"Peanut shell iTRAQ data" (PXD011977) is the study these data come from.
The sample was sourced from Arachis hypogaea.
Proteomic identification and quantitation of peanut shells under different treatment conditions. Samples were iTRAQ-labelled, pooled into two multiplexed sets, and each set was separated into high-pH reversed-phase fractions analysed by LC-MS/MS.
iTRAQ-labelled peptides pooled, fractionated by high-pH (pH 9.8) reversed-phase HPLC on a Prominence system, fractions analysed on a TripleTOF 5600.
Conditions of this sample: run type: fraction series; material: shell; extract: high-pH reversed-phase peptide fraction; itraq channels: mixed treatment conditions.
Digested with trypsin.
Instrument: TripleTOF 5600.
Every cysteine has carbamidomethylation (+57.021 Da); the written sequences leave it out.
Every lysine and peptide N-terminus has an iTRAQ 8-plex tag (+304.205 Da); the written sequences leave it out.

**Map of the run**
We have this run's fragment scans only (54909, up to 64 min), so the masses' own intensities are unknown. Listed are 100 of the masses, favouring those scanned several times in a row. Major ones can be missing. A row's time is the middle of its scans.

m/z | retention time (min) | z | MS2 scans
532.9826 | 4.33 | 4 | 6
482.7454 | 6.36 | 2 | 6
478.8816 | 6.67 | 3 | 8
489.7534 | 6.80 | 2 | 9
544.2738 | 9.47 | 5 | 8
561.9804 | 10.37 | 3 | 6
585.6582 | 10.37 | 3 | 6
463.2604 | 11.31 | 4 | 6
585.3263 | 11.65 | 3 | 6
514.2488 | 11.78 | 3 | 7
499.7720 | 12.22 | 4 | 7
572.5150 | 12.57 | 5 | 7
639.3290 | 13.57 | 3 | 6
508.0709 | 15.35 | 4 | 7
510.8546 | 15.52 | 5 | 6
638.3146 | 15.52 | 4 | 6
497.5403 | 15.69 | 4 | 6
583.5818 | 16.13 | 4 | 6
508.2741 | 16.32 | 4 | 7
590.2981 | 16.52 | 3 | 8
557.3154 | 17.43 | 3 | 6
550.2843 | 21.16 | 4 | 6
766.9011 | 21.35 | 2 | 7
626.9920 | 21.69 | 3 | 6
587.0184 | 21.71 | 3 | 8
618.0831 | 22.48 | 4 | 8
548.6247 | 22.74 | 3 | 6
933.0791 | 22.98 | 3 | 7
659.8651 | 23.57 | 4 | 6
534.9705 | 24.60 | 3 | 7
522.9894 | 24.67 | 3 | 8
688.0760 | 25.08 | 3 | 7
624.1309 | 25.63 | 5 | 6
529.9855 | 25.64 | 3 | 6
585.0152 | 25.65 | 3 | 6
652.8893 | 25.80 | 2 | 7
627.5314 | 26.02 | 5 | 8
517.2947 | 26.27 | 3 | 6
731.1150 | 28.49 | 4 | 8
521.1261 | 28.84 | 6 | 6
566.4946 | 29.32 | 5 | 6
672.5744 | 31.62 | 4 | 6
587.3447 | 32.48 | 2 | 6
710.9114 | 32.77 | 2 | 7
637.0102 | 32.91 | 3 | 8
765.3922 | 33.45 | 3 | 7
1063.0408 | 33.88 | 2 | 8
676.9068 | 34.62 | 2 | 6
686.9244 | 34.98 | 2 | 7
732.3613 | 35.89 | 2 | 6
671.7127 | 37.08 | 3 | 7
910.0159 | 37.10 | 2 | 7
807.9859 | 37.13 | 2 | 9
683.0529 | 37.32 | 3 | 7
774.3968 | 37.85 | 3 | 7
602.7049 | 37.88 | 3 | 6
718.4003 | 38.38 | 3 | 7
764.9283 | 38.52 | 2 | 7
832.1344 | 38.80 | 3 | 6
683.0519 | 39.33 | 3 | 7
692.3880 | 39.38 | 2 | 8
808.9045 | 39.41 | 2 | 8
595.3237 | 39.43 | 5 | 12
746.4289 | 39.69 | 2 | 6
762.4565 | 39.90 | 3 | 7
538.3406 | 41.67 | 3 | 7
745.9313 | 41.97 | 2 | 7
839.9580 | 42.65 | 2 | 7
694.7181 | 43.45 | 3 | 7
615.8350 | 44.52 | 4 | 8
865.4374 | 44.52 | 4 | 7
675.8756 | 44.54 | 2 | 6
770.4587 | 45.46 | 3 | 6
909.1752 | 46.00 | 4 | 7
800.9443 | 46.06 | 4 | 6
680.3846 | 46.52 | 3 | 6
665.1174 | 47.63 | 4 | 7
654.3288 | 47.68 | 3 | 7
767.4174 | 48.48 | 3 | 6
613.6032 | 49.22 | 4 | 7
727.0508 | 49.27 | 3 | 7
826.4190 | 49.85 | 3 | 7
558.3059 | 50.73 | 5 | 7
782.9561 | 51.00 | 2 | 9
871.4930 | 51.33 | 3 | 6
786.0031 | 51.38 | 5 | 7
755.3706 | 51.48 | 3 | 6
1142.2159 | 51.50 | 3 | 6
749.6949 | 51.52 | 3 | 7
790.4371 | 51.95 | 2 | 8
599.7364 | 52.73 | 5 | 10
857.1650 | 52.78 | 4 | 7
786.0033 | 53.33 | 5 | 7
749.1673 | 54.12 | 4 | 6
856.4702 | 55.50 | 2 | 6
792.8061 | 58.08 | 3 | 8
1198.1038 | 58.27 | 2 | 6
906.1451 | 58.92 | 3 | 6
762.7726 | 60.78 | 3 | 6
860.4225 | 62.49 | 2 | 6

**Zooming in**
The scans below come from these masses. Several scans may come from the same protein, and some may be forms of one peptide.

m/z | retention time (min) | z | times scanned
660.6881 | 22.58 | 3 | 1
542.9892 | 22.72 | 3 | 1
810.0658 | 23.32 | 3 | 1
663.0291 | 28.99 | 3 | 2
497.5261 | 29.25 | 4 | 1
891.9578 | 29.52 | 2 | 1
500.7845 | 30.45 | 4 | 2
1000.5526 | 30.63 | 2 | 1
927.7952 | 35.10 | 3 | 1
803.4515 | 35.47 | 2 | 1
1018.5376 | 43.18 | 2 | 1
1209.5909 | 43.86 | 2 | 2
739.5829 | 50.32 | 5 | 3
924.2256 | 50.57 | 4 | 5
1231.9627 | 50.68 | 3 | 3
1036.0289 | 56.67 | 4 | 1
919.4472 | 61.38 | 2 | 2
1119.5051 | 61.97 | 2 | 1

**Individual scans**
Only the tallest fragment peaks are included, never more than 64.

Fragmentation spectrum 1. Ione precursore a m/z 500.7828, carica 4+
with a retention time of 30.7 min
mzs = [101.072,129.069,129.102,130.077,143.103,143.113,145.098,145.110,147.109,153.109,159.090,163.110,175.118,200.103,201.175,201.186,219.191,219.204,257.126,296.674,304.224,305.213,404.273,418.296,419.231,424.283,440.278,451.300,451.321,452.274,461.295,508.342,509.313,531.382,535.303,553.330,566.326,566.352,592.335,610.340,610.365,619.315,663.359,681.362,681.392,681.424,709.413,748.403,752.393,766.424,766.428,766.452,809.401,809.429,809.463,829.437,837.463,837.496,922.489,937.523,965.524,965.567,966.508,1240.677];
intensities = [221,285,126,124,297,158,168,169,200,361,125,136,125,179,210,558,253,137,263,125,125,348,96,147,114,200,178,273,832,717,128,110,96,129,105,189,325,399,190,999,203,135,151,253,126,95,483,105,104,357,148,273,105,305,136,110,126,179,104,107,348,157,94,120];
Candidate: FTGVGAQILGADDK (0.99)
From: Tocopherol cyclase (Ahy_A10g048154, A0A445B4E1)
Interpreted peaks: 200.103 [int. AQ]; 424.283 [a1]; 451.321 [y1]; 452.274 [b1]; 535.303 [b2-H2O]; 553.330 [b2]; 566.352 [y2]; 592.335 [b3-H2O]; 610.340 [b3]; 663.359 [y3-H2O]; 681.362 [y3]; 709.413 [b4]; 752.393 [y4]; 766.424 [y13-NH3(2+)]; 766.452 [b5]; 809.429 [y5]; 837.463 [b6]; 922.489 [y6]; 965.524 [b7]

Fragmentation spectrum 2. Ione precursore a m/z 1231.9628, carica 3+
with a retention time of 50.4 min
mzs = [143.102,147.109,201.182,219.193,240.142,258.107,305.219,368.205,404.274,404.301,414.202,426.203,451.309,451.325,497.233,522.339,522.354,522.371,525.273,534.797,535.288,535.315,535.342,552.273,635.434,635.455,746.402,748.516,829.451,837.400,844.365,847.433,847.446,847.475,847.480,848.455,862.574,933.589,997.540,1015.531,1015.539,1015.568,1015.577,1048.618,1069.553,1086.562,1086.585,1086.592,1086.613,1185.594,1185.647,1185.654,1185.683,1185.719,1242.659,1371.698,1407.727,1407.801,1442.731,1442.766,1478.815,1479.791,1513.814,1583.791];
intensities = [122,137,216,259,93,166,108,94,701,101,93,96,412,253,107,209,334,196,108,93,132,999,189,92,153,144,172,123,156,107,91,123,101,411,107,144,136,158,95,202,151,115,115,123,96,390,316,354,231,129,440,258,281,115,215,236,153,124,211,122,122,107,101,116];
Candidate: VMPNTPAAVGEAASVMSLGGAATEEDANLIAK (0.99)
From: Pyrroline-5-carboxylate reductase (Ahy_A06g026881, A0A445CM34)
Interpreted peaks: 258.107 [int. GEA]; 404.274 [b1]; 451.325 [y1]; 522.354 [y2]; 535.315 [b2]; 552.273 [int. PNTPAA]; 635.434 [y3]; 748.516 [y4]; 829.451 [b5-H2O]; 847.475 [b5]; 862.574 [y5]; 933.589 [y6]; 997.540 [b7-H2O]; 1015.568 [b7]; 1048.618 [y7]; 1069.553 [b8-NH3]; 1086.592 [b8]; 1185.654 [b9]; 1242.659 [b10]; 1371.698 [b11]; 1442.766 [b12]; 1478.815 [y11]; 1513.814 [b13]; 1583.791 [b14-NH3]

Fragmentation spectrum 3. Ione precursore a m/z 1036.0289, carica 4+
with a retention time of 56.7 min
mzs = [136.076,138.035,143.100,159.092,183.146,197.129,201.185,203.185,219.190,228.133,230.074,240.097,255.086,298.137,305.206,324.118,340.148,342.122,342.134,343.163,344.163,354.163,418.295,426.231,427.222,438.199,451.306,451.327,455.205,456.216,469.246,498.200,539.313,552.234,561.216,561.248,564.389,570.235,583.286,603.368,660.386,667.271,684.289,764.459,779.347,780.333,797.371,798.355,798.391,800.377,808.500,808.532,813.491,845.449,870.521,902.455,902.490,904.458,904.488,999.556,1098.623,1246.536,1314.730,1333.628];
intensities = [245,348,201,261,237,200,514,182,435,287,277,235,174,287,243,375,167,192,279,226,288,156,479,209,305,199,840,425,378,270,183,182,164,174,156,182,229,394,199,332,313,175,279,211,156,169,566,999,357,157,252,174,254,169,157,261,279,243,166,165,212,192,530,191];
Candidate: IAGGPLGEVTDPLYPGGSFDTLGLADDPEAFAELK (0.45)
From: Chlorophyll a-b binding protein, chloroplastic (Ahy_B05g073817, A0A444YX23), if the peptide is right
Interpreted peaks: 136.076 [Y immonium]; 418.295 [b1]; 451.327 [y1]; 564.389 [y2]; 603.368 [b4]; 870.521 [b7]; 999.556 [b8]; 1098.623 [b9]; 1314.730 [b11]

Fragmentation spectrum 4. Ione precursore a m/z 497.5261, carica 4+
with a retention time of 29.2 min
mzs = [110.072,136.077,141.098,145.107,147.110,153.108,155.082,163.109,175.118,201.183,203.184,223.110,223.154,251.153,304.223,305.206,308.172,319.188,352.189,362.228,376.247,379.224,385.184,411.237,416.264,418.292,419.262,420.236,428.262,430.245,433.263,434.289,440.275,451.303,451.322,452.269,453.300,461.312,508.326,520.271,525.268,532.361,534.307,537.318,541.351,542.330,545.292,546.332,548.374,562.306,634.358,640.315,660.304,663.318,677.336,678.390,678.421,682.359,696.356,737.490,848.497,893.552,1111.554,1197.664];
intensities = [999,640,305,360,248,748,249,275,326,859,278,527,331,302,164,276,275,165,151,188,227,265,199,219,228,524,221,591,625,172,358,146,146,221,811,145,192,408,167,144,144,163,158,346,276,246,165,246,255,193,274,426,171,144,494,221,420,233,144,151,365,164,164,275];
Candidate: QEDLSYVGIHIPVGR (0.99)
From: Ferredoxin--nitrite reductase, chloroplastic (Ahy_A10g049385, A0A445B721)
Interpreted peaks: 110.072 [H immonium]; 136.077 [Y immonium]; 175.118 [y1]; 308.172 [int. GIH]; 411.237 [y4-NH3]; 428.262 [y4]; 433.263 [b1]; 534.307 [a2]; 541.351 [y5]; 545.292 [b2-NH3]; 562.306 [b2]; 660.304 [b3-NH3]; 677.336 [b3]; 678.390 [y6]; 848.497 [y8]; 1197.664 [y11]

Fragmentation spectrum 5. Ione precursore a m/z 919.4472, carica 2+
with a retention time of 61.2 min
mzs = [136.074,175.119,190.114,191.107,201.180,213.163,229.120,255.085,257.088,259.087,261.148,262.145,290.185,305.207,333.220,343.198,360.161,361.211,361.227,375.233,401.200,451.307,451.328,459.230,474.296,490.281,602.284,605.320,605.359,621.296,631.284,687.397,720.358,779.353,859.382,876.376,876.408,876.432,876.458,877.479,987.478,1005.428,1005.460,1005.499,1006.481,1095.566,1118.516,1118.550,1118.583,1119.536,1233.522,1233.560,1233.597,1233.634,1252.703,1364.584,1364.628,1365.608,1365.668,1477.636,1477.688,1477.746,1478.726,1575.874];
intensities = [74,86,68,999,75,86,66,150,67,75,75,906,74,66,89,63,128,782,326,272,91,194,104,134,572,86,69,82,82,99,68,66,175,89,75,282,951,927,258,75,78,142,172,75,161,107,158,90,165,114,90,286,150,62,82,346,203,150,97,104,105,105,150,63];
Candidate: none found

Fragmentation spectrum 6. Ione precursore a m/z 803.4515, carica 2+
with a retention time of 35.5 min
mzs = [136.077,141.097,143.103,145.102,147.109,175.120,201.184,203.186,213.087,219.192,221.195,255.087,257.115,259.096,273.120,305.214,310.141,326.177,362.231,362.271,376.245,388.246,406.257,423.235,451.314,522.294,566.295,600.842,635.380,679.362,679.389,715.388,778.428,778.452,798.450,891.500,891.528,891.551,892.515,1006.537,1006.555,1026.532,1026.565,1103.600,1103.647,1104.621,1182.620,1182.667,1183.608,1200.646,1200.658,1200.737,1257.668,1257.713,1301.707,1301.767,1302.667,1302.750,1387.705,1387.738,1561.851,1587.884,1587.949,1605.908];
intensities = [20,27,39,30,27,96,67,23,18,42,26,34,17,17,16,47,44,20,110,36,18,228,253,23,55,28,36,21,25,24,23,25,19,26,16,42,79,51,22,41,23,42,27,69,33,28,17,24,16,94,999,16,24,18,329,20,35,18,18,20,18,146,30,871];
Candidate: TPPDIVLYLDR (0.99)
From: AIG1-type G domain-containing protein (Ahy_B02g059432, A0A445AGV1)
Interpreted peaks: 136.077 [Y immonium]; 175.120 [y1]; 273.120 [y2-NH3]; 305.214 [cleaved tag]; 310.141 [int. PPD]; 406.257 [b1]; 522.294 [int. PPDIV]; 566.295 [y4]; 600.842 [y10(2+)]; 635.380 [int. PPDIVL]; 679.389 [y5]; 715.388 [b4]; 778.452 [y6]; 891.528 [y7]; 1006.555 [y8]; 1103.600 [y9]; 1182.667 [y10-H2O]; 1200.658 [y10]; 1605.908 [prec]

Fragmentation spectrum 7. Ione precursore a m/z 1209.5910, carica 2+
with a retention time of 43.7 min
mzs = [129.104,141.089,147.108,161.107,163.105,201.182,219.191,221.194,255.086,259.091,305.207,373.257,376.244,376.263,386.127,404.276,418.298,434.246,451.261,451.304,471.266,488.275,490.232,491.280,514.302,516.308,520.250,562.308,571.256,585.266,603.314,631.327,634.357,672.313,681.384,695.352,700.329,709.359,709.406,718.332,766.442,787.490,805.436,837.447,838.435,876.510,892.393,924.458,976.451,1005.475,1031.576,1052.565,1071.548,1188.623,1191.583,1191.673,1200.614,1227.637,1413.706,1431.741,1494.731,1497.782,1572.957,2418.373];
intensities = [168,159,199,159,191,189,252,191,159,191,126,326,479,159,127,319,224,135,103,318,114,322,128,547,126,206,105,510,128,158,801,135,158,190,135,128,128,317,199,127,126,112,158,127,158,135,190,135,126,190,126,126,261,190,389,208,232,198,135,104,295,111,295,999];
Candidate: GDAFQSFGVSLLSSN[Deamidated]DDVVR (0.75)
From: Pyrroline-5-carboxylate reductase (Ahy_A06g026881, A0A445CM34), if the peptide is right
Interpreted peaks: 373.257 [y3]; 488.275 [y4]; 603.314 [y5]; 695.352 [b4]; 700.329 [y6-H2O]; 718.332 [y6]; 892.393 [y8]; 1005.475 [y9]; 1200.614 [prec-H2O(2+)]; 1413.706 [b11]

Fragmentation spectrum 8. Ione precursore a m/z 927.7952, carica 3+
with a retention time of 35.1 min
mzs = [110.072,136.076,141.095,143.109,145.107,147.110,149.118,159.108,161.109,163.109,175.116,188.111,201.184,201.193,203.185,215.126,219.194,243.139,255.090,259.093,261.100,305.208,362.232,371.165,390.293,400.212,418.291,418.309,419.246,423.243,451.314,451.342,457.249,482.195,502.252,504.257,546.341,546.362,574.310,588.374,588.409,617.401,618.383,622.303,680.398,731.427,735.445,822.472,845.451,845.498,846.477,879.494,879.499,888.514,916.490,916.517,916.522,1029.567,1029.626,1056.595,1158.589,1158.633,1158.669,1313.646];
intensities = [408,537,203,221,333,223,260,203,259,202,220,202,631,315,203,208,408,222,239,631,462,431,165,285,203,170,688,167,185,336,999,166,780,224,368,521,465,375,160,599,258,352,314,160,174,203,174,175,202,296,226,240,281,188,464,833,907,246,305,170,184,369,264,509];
Candidate: LQANNAIEFYGDFDGSFHK (0.99)
From: Glutaredoxin-dependent peroxiredoxin (Ahy_B04g069410, A0A444ZCL3)
Interpreted peaks: 110.072 [H immonium]; 136.076 [Y immonium]; 371.165 [int. ANNA]; 418.291 [b1]; 451.314 [y1]; 546.362 [b2]; 588.374 [y2]; 617.401 [b3]; 731.427 [b4]; 735.445 [y3]; 822.472 [y4]; 879.499 [y5]; 888.514 [a6]; 916.517 [b6]; 1158.633 [b8]; 1313.646 [y9]

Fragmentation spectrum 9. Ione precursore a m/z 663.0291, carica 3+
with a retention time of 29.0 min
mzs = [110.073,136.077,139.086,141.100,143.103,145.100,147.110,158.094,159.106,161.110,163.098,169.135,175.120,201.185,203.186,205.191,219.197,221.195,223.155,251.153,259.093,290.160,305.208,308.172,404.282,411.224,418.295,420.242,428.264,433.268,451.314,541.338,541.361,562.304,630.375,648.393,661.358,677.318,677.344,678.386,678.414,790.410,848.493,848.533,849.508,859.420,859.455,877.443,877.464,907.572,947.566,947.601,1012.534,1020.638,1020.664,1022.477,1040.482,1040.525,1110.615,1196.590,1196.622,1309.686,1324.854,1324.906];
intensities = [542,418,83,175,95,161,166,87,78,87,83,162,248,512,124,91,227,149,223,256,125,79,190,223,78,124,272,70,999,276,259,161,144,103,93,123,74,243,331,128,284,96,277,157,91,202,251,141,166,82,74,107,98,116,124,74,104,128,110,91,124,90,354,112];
The same neutral mass as scan 4, in a different charge state and at about the same time. Shared peaks include that scan's b1, b2, b3, y1, y4 and y5.
Candidate: QEDLSYVGIHIPVGR (0.99)
From: Ferredoxin--nitrite reductase, chloroplastic (Ahy_A10g049385, A0A445B721)
Interpreted peaks: 110.073 [H immonium]; 136.077 [Y immonium]; 158.094 [y1-NH3]; 175.120 [y1]; 308.172 [int. GIH]; 428.264 [y4]; 433.268 [b1]; 541.338 [y5]; 562.304 [b2]; 677.344 [b3]; 678.414 [y6]; 790.410 [b4]; 859.455 [b5-H2O]; 877.464 [b5]; 947.566 [y9]; 1012.534 [a6]; 1040.525 [b6]; 1196.622 [b8]; 1309.686 [b9]

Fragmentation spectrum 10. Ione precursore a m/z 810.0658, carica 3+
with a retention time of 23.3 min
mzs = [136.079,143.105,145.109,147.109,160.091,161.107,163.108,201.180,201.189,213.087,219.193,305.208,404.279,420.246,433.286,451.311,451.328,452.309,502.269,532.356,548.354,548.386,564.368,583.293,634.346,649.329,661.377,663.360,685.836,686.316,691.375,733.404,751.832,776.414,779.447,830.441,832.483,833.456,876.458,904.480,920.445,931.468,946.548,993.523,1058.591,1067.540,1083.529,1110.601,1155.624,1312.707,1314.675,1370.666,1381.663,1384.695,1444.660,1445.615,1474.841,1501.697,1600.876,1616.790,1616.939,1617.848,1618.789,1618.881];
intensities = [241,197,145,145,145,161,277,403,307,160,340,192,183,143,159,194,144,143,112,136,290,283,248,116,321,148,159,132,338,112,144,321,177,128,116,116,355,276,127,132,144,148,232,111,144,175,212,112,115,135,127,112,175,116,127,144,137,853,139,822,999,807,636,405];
Candidate: no reliable match

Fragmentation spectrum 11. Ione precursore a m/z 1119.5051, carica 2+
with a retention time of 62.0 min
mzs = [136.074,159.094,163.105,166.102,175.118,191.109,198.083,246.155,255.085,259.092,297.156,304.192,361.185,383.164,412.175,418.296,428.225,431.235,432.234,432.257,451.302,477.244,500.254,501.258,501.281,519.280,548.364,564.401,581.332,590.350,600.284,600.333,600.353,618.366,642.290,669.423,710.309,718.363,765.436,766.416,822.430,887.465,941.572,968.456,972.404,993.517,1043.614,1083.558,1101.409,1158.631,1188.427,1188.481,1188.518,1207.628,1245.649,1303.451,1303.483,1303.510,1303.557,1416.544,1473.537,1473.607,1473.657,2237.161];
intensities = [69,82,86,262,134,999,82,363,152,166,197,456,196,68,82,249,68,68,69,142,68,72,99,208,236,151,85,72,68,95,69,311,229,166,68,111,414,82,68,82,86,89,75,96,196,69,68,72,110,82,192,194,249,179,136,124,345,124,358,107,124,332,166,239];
Candidate: unidentified

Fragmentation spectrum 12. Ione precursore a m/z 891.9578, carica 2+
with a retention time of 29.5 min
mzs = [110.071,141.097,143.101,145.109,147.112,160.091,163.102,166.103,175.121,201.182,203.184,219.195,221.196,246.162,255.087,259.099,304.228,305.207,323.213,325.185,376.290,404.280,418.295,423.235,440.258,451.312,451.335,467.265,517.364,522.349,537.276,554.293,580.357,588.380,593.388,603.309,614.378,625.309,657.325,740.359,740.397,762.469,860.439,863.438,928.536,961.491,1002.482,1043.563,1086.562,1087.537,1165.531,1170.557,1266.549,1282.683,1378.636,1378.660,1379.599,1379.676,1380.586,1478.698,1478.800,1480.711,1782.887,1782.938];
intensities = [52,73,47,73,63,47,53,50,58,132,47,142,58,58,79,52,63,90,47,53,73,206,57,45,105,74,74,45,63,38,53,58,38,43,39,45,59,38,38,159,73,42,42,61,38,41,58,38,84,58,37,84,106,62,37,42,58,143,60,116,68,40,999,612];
Candidate: VLTYFN[Deamidated]GENPPAR (0.99)
From: a variant or close relative of Uncharacterized protein (Ahy_A09g042160, A0A445BF05)
Interpreted peaks: 175.121 [y1]; 376.290 [a1]; 404.280 [b1]; 423.235 [y4-NH3]; 440.258 [y4]; 517.364 [b2]; 537.276 [y5-NH3]; 740.359 [y7]; 928.536 [b5]; 1002.482 [y9]; 1043.563 [b6]; 1165.531 [y10]; 1379.676 [y12]; 1782.938 [prec]

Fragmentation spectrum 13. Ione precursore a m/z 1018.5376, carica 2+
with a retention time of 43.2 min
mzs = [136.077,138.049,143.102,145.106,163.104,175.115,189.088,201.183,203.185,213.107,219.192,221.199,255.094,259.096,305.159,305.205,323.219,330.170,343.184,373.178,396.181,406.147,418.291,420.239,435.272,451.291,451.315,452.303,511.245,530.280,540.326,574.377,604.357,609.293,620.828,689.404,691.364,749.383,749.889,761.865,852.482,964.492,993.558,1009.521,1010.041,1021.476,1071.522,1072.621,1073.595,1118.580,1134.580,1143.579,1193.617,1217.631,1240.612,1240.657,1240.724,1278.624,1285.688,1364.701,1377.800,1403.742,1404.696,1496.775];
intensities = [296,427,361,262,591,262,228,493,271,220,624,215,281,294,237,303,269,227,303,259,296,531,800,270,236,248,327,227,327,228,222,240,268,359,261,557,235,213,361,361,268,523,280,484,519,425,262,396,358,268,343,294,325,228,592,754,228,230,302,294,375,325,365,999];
Candidate: INTSEDAENPLLLFR (0.90)
From: Sec39 domain-containing protein (Ahy_A07g034167, A0A445CB55)
Interpreted peaks: 305.159 [y2-NH3]; 418.291 [b1]; 435.272 [y3]; 964.492 [b6]; 1010.041 [prec-NH3(2+)]; 1072.621 [y9]; 1278.624 [b9]; 1403.742 [y12]

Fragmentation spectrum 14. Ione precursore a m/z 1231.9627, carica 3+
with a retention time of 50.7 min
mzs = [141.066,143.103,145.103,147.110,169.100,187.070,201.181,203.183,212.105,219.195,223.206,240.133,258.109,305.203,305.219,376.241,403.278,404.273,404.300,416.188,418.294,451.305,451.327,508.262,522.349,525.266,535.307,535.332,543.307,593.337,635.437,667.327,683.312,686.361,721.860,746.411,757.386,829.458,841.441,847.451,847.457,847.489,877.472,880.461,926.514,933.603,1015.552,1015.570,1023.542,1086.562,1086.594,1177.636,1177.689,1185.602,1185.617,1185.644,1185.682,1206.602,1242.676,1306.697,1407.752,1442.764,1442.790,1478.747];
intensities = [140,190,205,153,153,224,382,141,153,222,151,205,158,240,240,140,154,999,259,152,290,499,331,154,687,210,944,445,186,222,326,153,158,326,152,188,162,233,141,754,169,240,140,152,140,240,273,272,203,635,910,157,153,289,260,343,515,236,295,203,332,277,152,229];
Same precursor as scan 2 and at about the same time. Shared peaks include that scan's b8, b9, b10, b12, y1, y2, y3 and y6.
Candidate: VMPNTPAAVGEAASVMSLGGAATEEDANLIAK (0.99)
From: Pyrroline-5-carboxylate reductase (Ahy_A06g026881, A0A445CM34)
Interpreted peaks: 240.133 [int. PAA]; 258.109 [int. GEA]; 404.273 [b1]; 451.327 [y1]; 522.349 [y2]; 525.266 [int. PAAVGE]; 535.332 [b2]; 635.437 [y3]; 746.411 [b4]; 829.458 [b5-H2O]; 847.457 [b5]; 880.461 [y15-NH3(2+)]; 926.514 [b6-H2O]; 933.603 [y6]; 1015.552 [b7]; 1086.594 [b8]; 1177.689 [y8]; 1185.644 [b9]; 1242.676 [b10]; 1306.697 [y9]; 1407.752 [y10]; 1442.764 [b12]

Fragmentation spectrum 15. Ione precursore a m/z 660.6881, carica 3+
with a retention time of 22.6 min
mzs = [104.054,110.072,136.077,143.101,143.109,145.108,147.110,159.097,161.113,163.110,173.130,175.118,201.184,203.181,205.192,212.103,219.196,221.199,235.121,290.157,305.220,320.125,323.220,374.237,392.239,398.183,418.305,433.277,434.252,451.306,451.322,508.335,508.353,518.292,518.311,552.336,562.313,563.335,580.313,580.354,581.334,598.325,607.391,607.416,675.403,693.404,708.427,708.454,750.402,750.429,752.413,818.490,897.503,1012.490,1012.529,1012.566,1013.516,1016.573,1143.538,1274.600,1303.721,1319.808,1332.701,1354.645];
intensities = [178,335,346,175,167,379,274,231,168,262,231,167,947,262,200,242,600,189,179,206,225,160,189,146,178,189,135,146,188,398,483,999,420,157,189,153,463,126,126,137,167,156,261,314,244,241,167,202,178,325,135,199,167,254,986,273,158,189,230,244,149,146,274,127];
Candidate: STSLGFDMQTVGK with an M+1 precursor (0.98)
From: AIG1-type G domain-containing protein (Ahy_B02g059432, A0A445AGV1)
Interpreted peaks: 104.054 [M immonium]; 320.125 [int. GFD]; 392.239 [b1]; 451.322 [y1]; 508.335 [y2]; 552.336 [a3]; 562.313 [b3-H2O]; 580.313 [b3]; 607.416 [y3]; 675.403 [b4-H2O]; 693.404 [b4]; 708.454 [y4]; 750.429 [b5]; 818.490 [y5-H2O]; 897.503 [b6]; 1012.529 [b7]; 1354.645 [b10-H2O]

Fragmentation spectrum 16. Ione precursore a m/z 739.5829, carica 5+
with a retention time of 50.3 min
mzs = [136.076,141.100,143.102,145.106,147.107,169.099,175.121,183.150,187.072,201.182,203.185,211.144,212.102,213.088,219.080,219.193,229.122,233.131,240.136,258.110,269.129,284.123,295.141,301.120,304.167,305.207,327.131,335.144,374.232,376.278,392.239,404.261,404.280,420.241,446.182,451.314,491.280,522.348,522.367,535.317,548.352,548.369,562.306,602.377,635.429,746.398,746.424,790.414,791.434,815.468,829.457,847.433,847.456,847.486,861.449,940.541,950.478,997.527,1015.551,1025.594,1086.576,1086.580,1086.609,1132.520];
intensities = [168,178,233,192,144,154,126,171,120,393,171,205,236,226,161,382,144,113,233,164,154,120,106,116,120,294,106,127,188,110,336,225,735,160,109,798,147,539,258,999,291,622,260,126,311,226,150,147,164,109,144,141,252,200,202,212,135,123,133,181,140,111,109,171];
The same neutral mass as scan 2, at another charge and at about the same time. The peaks in common include scan 2's b1, b2, b5, b7, b8, y1, y2 and y3.
Candidate: VMPNTPAAVGEAASVMSLGGAATEEDANLIAK (0.90)
From: Pyrroline-5-carboxylate reductase (Ahy_A06g026881, A0A445CM34)
Interpreted peaks: 305.207 [cleaved tag]; 376.278 [a1]; 404.280 [b1]; 451.314 [y1]; 522.348 [y2]; 535.317 [b2]; 635.429 [y3]; 746.424 [b4]; 829.457 [b5-H2O]; 847.456 [b5]; 997.527 [b7-H2O]; 1015.551 [b7]; 1086.580 [b8]

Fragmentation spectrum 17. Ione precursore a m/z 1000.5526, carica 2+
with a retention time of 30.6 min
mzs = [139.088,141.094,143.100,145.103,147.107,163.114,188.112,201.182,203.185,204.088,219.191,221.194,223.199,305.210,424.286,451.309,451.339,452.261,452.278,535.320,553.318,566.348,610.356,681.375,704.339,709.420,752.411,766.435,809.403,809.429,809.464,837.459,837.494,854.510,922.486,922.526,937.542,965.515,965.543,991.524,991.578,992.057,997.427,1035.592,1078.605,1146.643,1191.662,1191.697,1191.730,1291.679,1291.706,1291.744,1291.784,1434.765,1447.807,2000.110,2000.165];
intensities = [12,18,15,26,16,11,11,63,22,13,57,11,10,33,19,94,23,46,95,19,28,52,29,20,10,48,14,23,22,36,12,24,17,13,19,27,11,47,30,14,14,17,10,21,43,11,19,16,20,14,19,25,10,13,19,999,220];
Same neutral mass as scan 1, in a different charge state and at about the same time. Shared peaks include that scan's b2, b4, b5, b7, y2, y3, y4 and y5.
Candidate: FTGVGAQILGADDK (0.99)
From: Tocopherol cyclase (Ahy_A10g048154, A0A445B4E1)
Interpreted peaks: 305.210 [cleaved tag]; 424.286 [a1]; 452.278 [b1]; 535.320 [b2-H2O]; 553.318 [b2]; 566.348 [y2]; 610.356 [b3]; 681.375 [y3]; 709.420 [b4]; 752.411 [y4]; 766.435 [b5]; 809.429 [y5]; 837.494 [b6]; 922.526 [y6]; 937.542 [a7]; 965.543 [b7]; 991.578 [prec-H2O(2+)]; 992.057 [prec-NH3(2+)]; 1035.592 [y7]; 1078.605 [b8]; 1146.643 [y8-NH3]; 1191.697 [b9]; 1291.706 [y10]; 1434.765 [b12]; 1447.807 [y12]

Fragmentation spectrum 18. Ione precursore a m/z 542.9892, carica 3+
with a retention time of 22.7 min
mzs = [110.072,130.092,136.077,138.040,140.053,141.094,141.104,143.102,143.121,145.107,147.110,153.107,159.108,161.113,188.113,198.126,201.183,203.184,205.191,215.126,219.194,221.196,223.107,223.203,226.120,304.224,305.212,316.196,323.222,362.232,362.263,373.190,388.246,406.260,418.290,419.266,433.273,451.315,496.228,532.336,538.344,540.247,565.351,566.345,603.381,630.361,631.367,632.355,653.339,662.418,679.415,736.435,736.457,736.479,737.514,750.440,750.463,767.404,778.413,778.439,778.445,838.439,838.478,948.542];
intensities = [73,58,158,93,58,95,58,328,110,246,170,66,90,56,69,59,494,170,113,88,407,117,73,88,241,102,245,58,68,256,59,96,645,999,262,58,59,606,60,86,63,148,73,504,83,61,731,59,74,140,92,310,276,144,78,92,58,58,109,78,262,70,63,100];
Candidate: TPQFLGLDK (0.99)
From: Subtilisin-like protease SBT1.7 (Ahy_B06g085930, A0A444YW37)
Interpreted peaks: 305.212 [cleaved tag]; 373.190 [int. PQF]; 406.260 [b1]; 451.315 [y1]; 566.345 [y2]; 603.381 [a3]; 631.367 [b3]; 736.457 [y4]; 750.440 [a4]; 778.439 [b4]; 948.542 [b6]

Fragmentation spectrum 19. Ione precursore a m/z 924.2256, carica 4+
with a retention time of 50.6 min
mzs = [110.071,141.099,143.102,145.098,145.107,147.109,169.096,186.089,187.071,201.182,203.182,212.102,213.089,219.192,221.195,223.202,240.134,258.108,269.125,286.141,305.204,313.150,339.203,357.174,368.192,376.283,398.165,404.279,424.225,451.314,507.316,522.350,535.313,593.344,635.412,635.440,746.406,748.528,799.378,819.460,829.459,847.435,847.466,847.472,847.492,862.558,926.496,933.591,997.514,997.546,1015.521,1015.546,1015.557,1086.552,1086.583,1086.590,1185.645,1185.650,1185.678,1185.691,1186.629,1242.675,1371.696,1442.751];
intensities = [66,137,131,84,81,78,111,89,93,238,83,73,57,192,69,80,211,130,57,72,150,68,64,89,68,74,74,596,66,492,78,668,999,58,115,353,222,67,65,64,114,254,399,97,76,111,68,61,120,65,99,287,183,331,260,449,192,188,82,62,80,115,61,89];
The same neutral mass as scan 16, in a different charge state and at about the same time. Recurring here: scan 16's b1, b2, b5, b7, b8, y1, y2 and y3.
Candidate: VMPNTPAAVGEAASVMSLGGAATEEDANLIAK (0.90)
From: Pyrroline-5-carboxylate reductase (Ahy_A06g026881, A0A445CM34)
Interpreted peaks: 169.096 [int. PA]; 187.071 [int. GE]; 212.102 [int. PN]; 240.134 [int. PAA]; 258.108 [int. GEA]; 313.150 [int. PNT]; 339.203 [int. PAAV]; 357.174 [int. AVGE]; 376.283 [a1]; 404.279 [b1]; 451.314 [y1]; 507.316 [a2]; 522.350 [y2]; 535.313 [b2]; 635.440 [y3]; 746.406 [b4]; 748.528 [y4]; 819.460 [a5]; 829.459 [b5-H2O]; 847.466 [b5]; 862.558 [y5]; 926.496 [b6-H2O]; 933.591 [y6]; 997.546 [b7-H2O]; 1015.557 [b7]; 1086.590 [b8]; 1185.650 [b9]; 1242.675 [b10]; 1371.696 [b11]; 1442.751 [b12]

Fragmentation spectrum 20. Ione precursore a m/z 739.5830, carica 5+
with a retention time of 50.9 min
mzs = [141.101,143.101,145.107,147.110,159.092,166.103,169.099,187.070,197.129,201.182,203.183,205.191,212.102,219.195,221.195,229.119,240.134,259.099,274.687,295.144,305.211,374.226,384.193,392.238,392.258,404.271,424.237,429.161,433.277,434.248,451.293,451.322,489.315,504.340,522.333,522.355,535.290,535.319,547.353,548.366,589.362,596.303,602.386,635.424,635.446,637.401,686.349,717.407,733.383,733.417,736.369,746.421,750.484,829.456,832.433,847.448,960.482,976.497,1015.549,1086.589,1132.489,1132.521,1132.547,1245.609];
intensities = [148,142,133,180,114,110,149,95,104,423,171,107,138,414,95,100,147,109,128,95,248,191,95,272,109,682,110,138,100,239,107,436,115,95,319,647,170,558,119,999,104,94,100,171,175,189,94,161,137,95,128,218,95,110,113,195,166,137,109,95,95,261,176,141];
The same precursor as scan 16. Recurring here: that scan's b2, b4, b5, b7, b8, y1 and y2.
Candidate: VMPNTPAAVGEAASVMSLGGAATEEDANLIAK (0.90)
From: Pyrroline-5-carboxylate reductase (Ahy_A06g026881, A0A445CM34)
Interpreted peaks: 240.134 [int. PAA]; 305.211 [cleaved tag]; 451.322 [y1]; 504.340 [y2-H2O]; 522.355 [y2]; 535.319 [b2]; 635.446 [y3]; 746.421 [b4]; 829.456 [b5-H2O]; 832.433 [y14(2+)]; 847.448 [b5]; 1015.549 [b7]; 1086.589 [b8]

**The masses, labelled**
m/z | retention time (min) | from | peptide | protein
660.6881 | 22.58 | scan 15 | STSLGFDMQTVGK with an M+1 precursor | AIG1-type G domain-containing protein (A0A445AGV1)
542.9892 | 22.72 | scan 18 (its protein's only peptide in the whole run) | TPQFLGLDK | Subtilisin-like protease SBT1.7 (A0A444YW37) (rests on one peptide)
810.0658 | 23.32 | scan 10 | unknown | -
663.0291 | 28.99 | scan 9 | QEDLSYVGIHIPVGR | Ferredoxin--nitrite reductase, chloroplastic (A0A445B721)
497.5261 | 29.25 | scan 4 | QEDLSYVGIHIPVGR | Ferredoxin--nitrite reductase, chloroplastic (A0A445B721)
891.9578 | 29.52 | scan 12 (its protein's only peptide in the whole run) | VLTYFN[Deamidated]GENPPAR | a variant or close relative of Uncharacterized protein (A0A445BF05) (rests on one peptide)
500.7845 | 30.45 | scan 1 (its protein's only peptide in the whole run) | FTGVGAQILGADDK | Tocopherol cyclase (A0A445B4E1) (rests on one peptide)
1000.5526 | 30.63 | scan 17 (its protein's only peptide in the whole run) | FTGVGAQILGADDK | Tocopherol cyclase (A0A445B4E1) (rests on one peptide)
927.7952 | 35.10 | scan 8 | LQANNAIEFYGDFDGSFHK | Glutaredoxin-dependent peroxiredoxin (A0A444ZCL3)
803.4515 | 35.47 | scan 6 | TPPDIVLYLDR | AIG1-type G domain-containing protein (A0A445AGV1)
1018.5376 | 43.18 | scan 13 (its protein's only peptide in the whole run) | INTSEDAENPLLLFR | Sec39 domain-containing protein (A0A445CB55) (rests on one peptide)
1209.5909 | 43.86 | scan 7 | GDAFQSFGVSLLSSN[Deamidated]DDVVR (uncertain) | Pyrroline-5-carboxylate reductase (A0A445CM34), if the peptide is right
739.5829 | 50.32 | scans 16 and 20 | VMPNTPAAVGEAASVMSLGGAATEEDANLIAK | Pyrroline-5-carboxylate reductase (A0A445CM34)
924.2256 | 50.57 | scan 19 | VMPNTPAAVGEAASVMSLGGAATEEDANLIAK | Pyrroline-5-carboxylate reductase (A0A445CM34)
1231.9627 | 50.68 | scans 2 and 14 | VMPNTPAAVGEAASVMSLGGAATEEDANLIAK | Pyrroline-5-carboxylate reductase (A0A445CM34)
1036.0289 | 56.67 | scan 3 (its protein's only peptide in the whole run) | IAGGPLGEVTDPLYPGGSFDTLGLADDPEAFAELK (only a guess) | Chlorophyll a-b binding protein, chloroplastic (A0A444YX23), if the peptide is right (rests on one peptide)
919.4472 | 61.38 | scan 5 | unknown | -
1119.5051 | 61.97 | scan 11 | unknown | -

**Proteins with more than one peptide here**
- Scans 6 and 15: 2 peptides of AIG1-type G domain-containing protein (Ahy_B02g059432, A0A445AGV1). These scans cover residues 642-652 and 1014-1026 of its 1192 residues.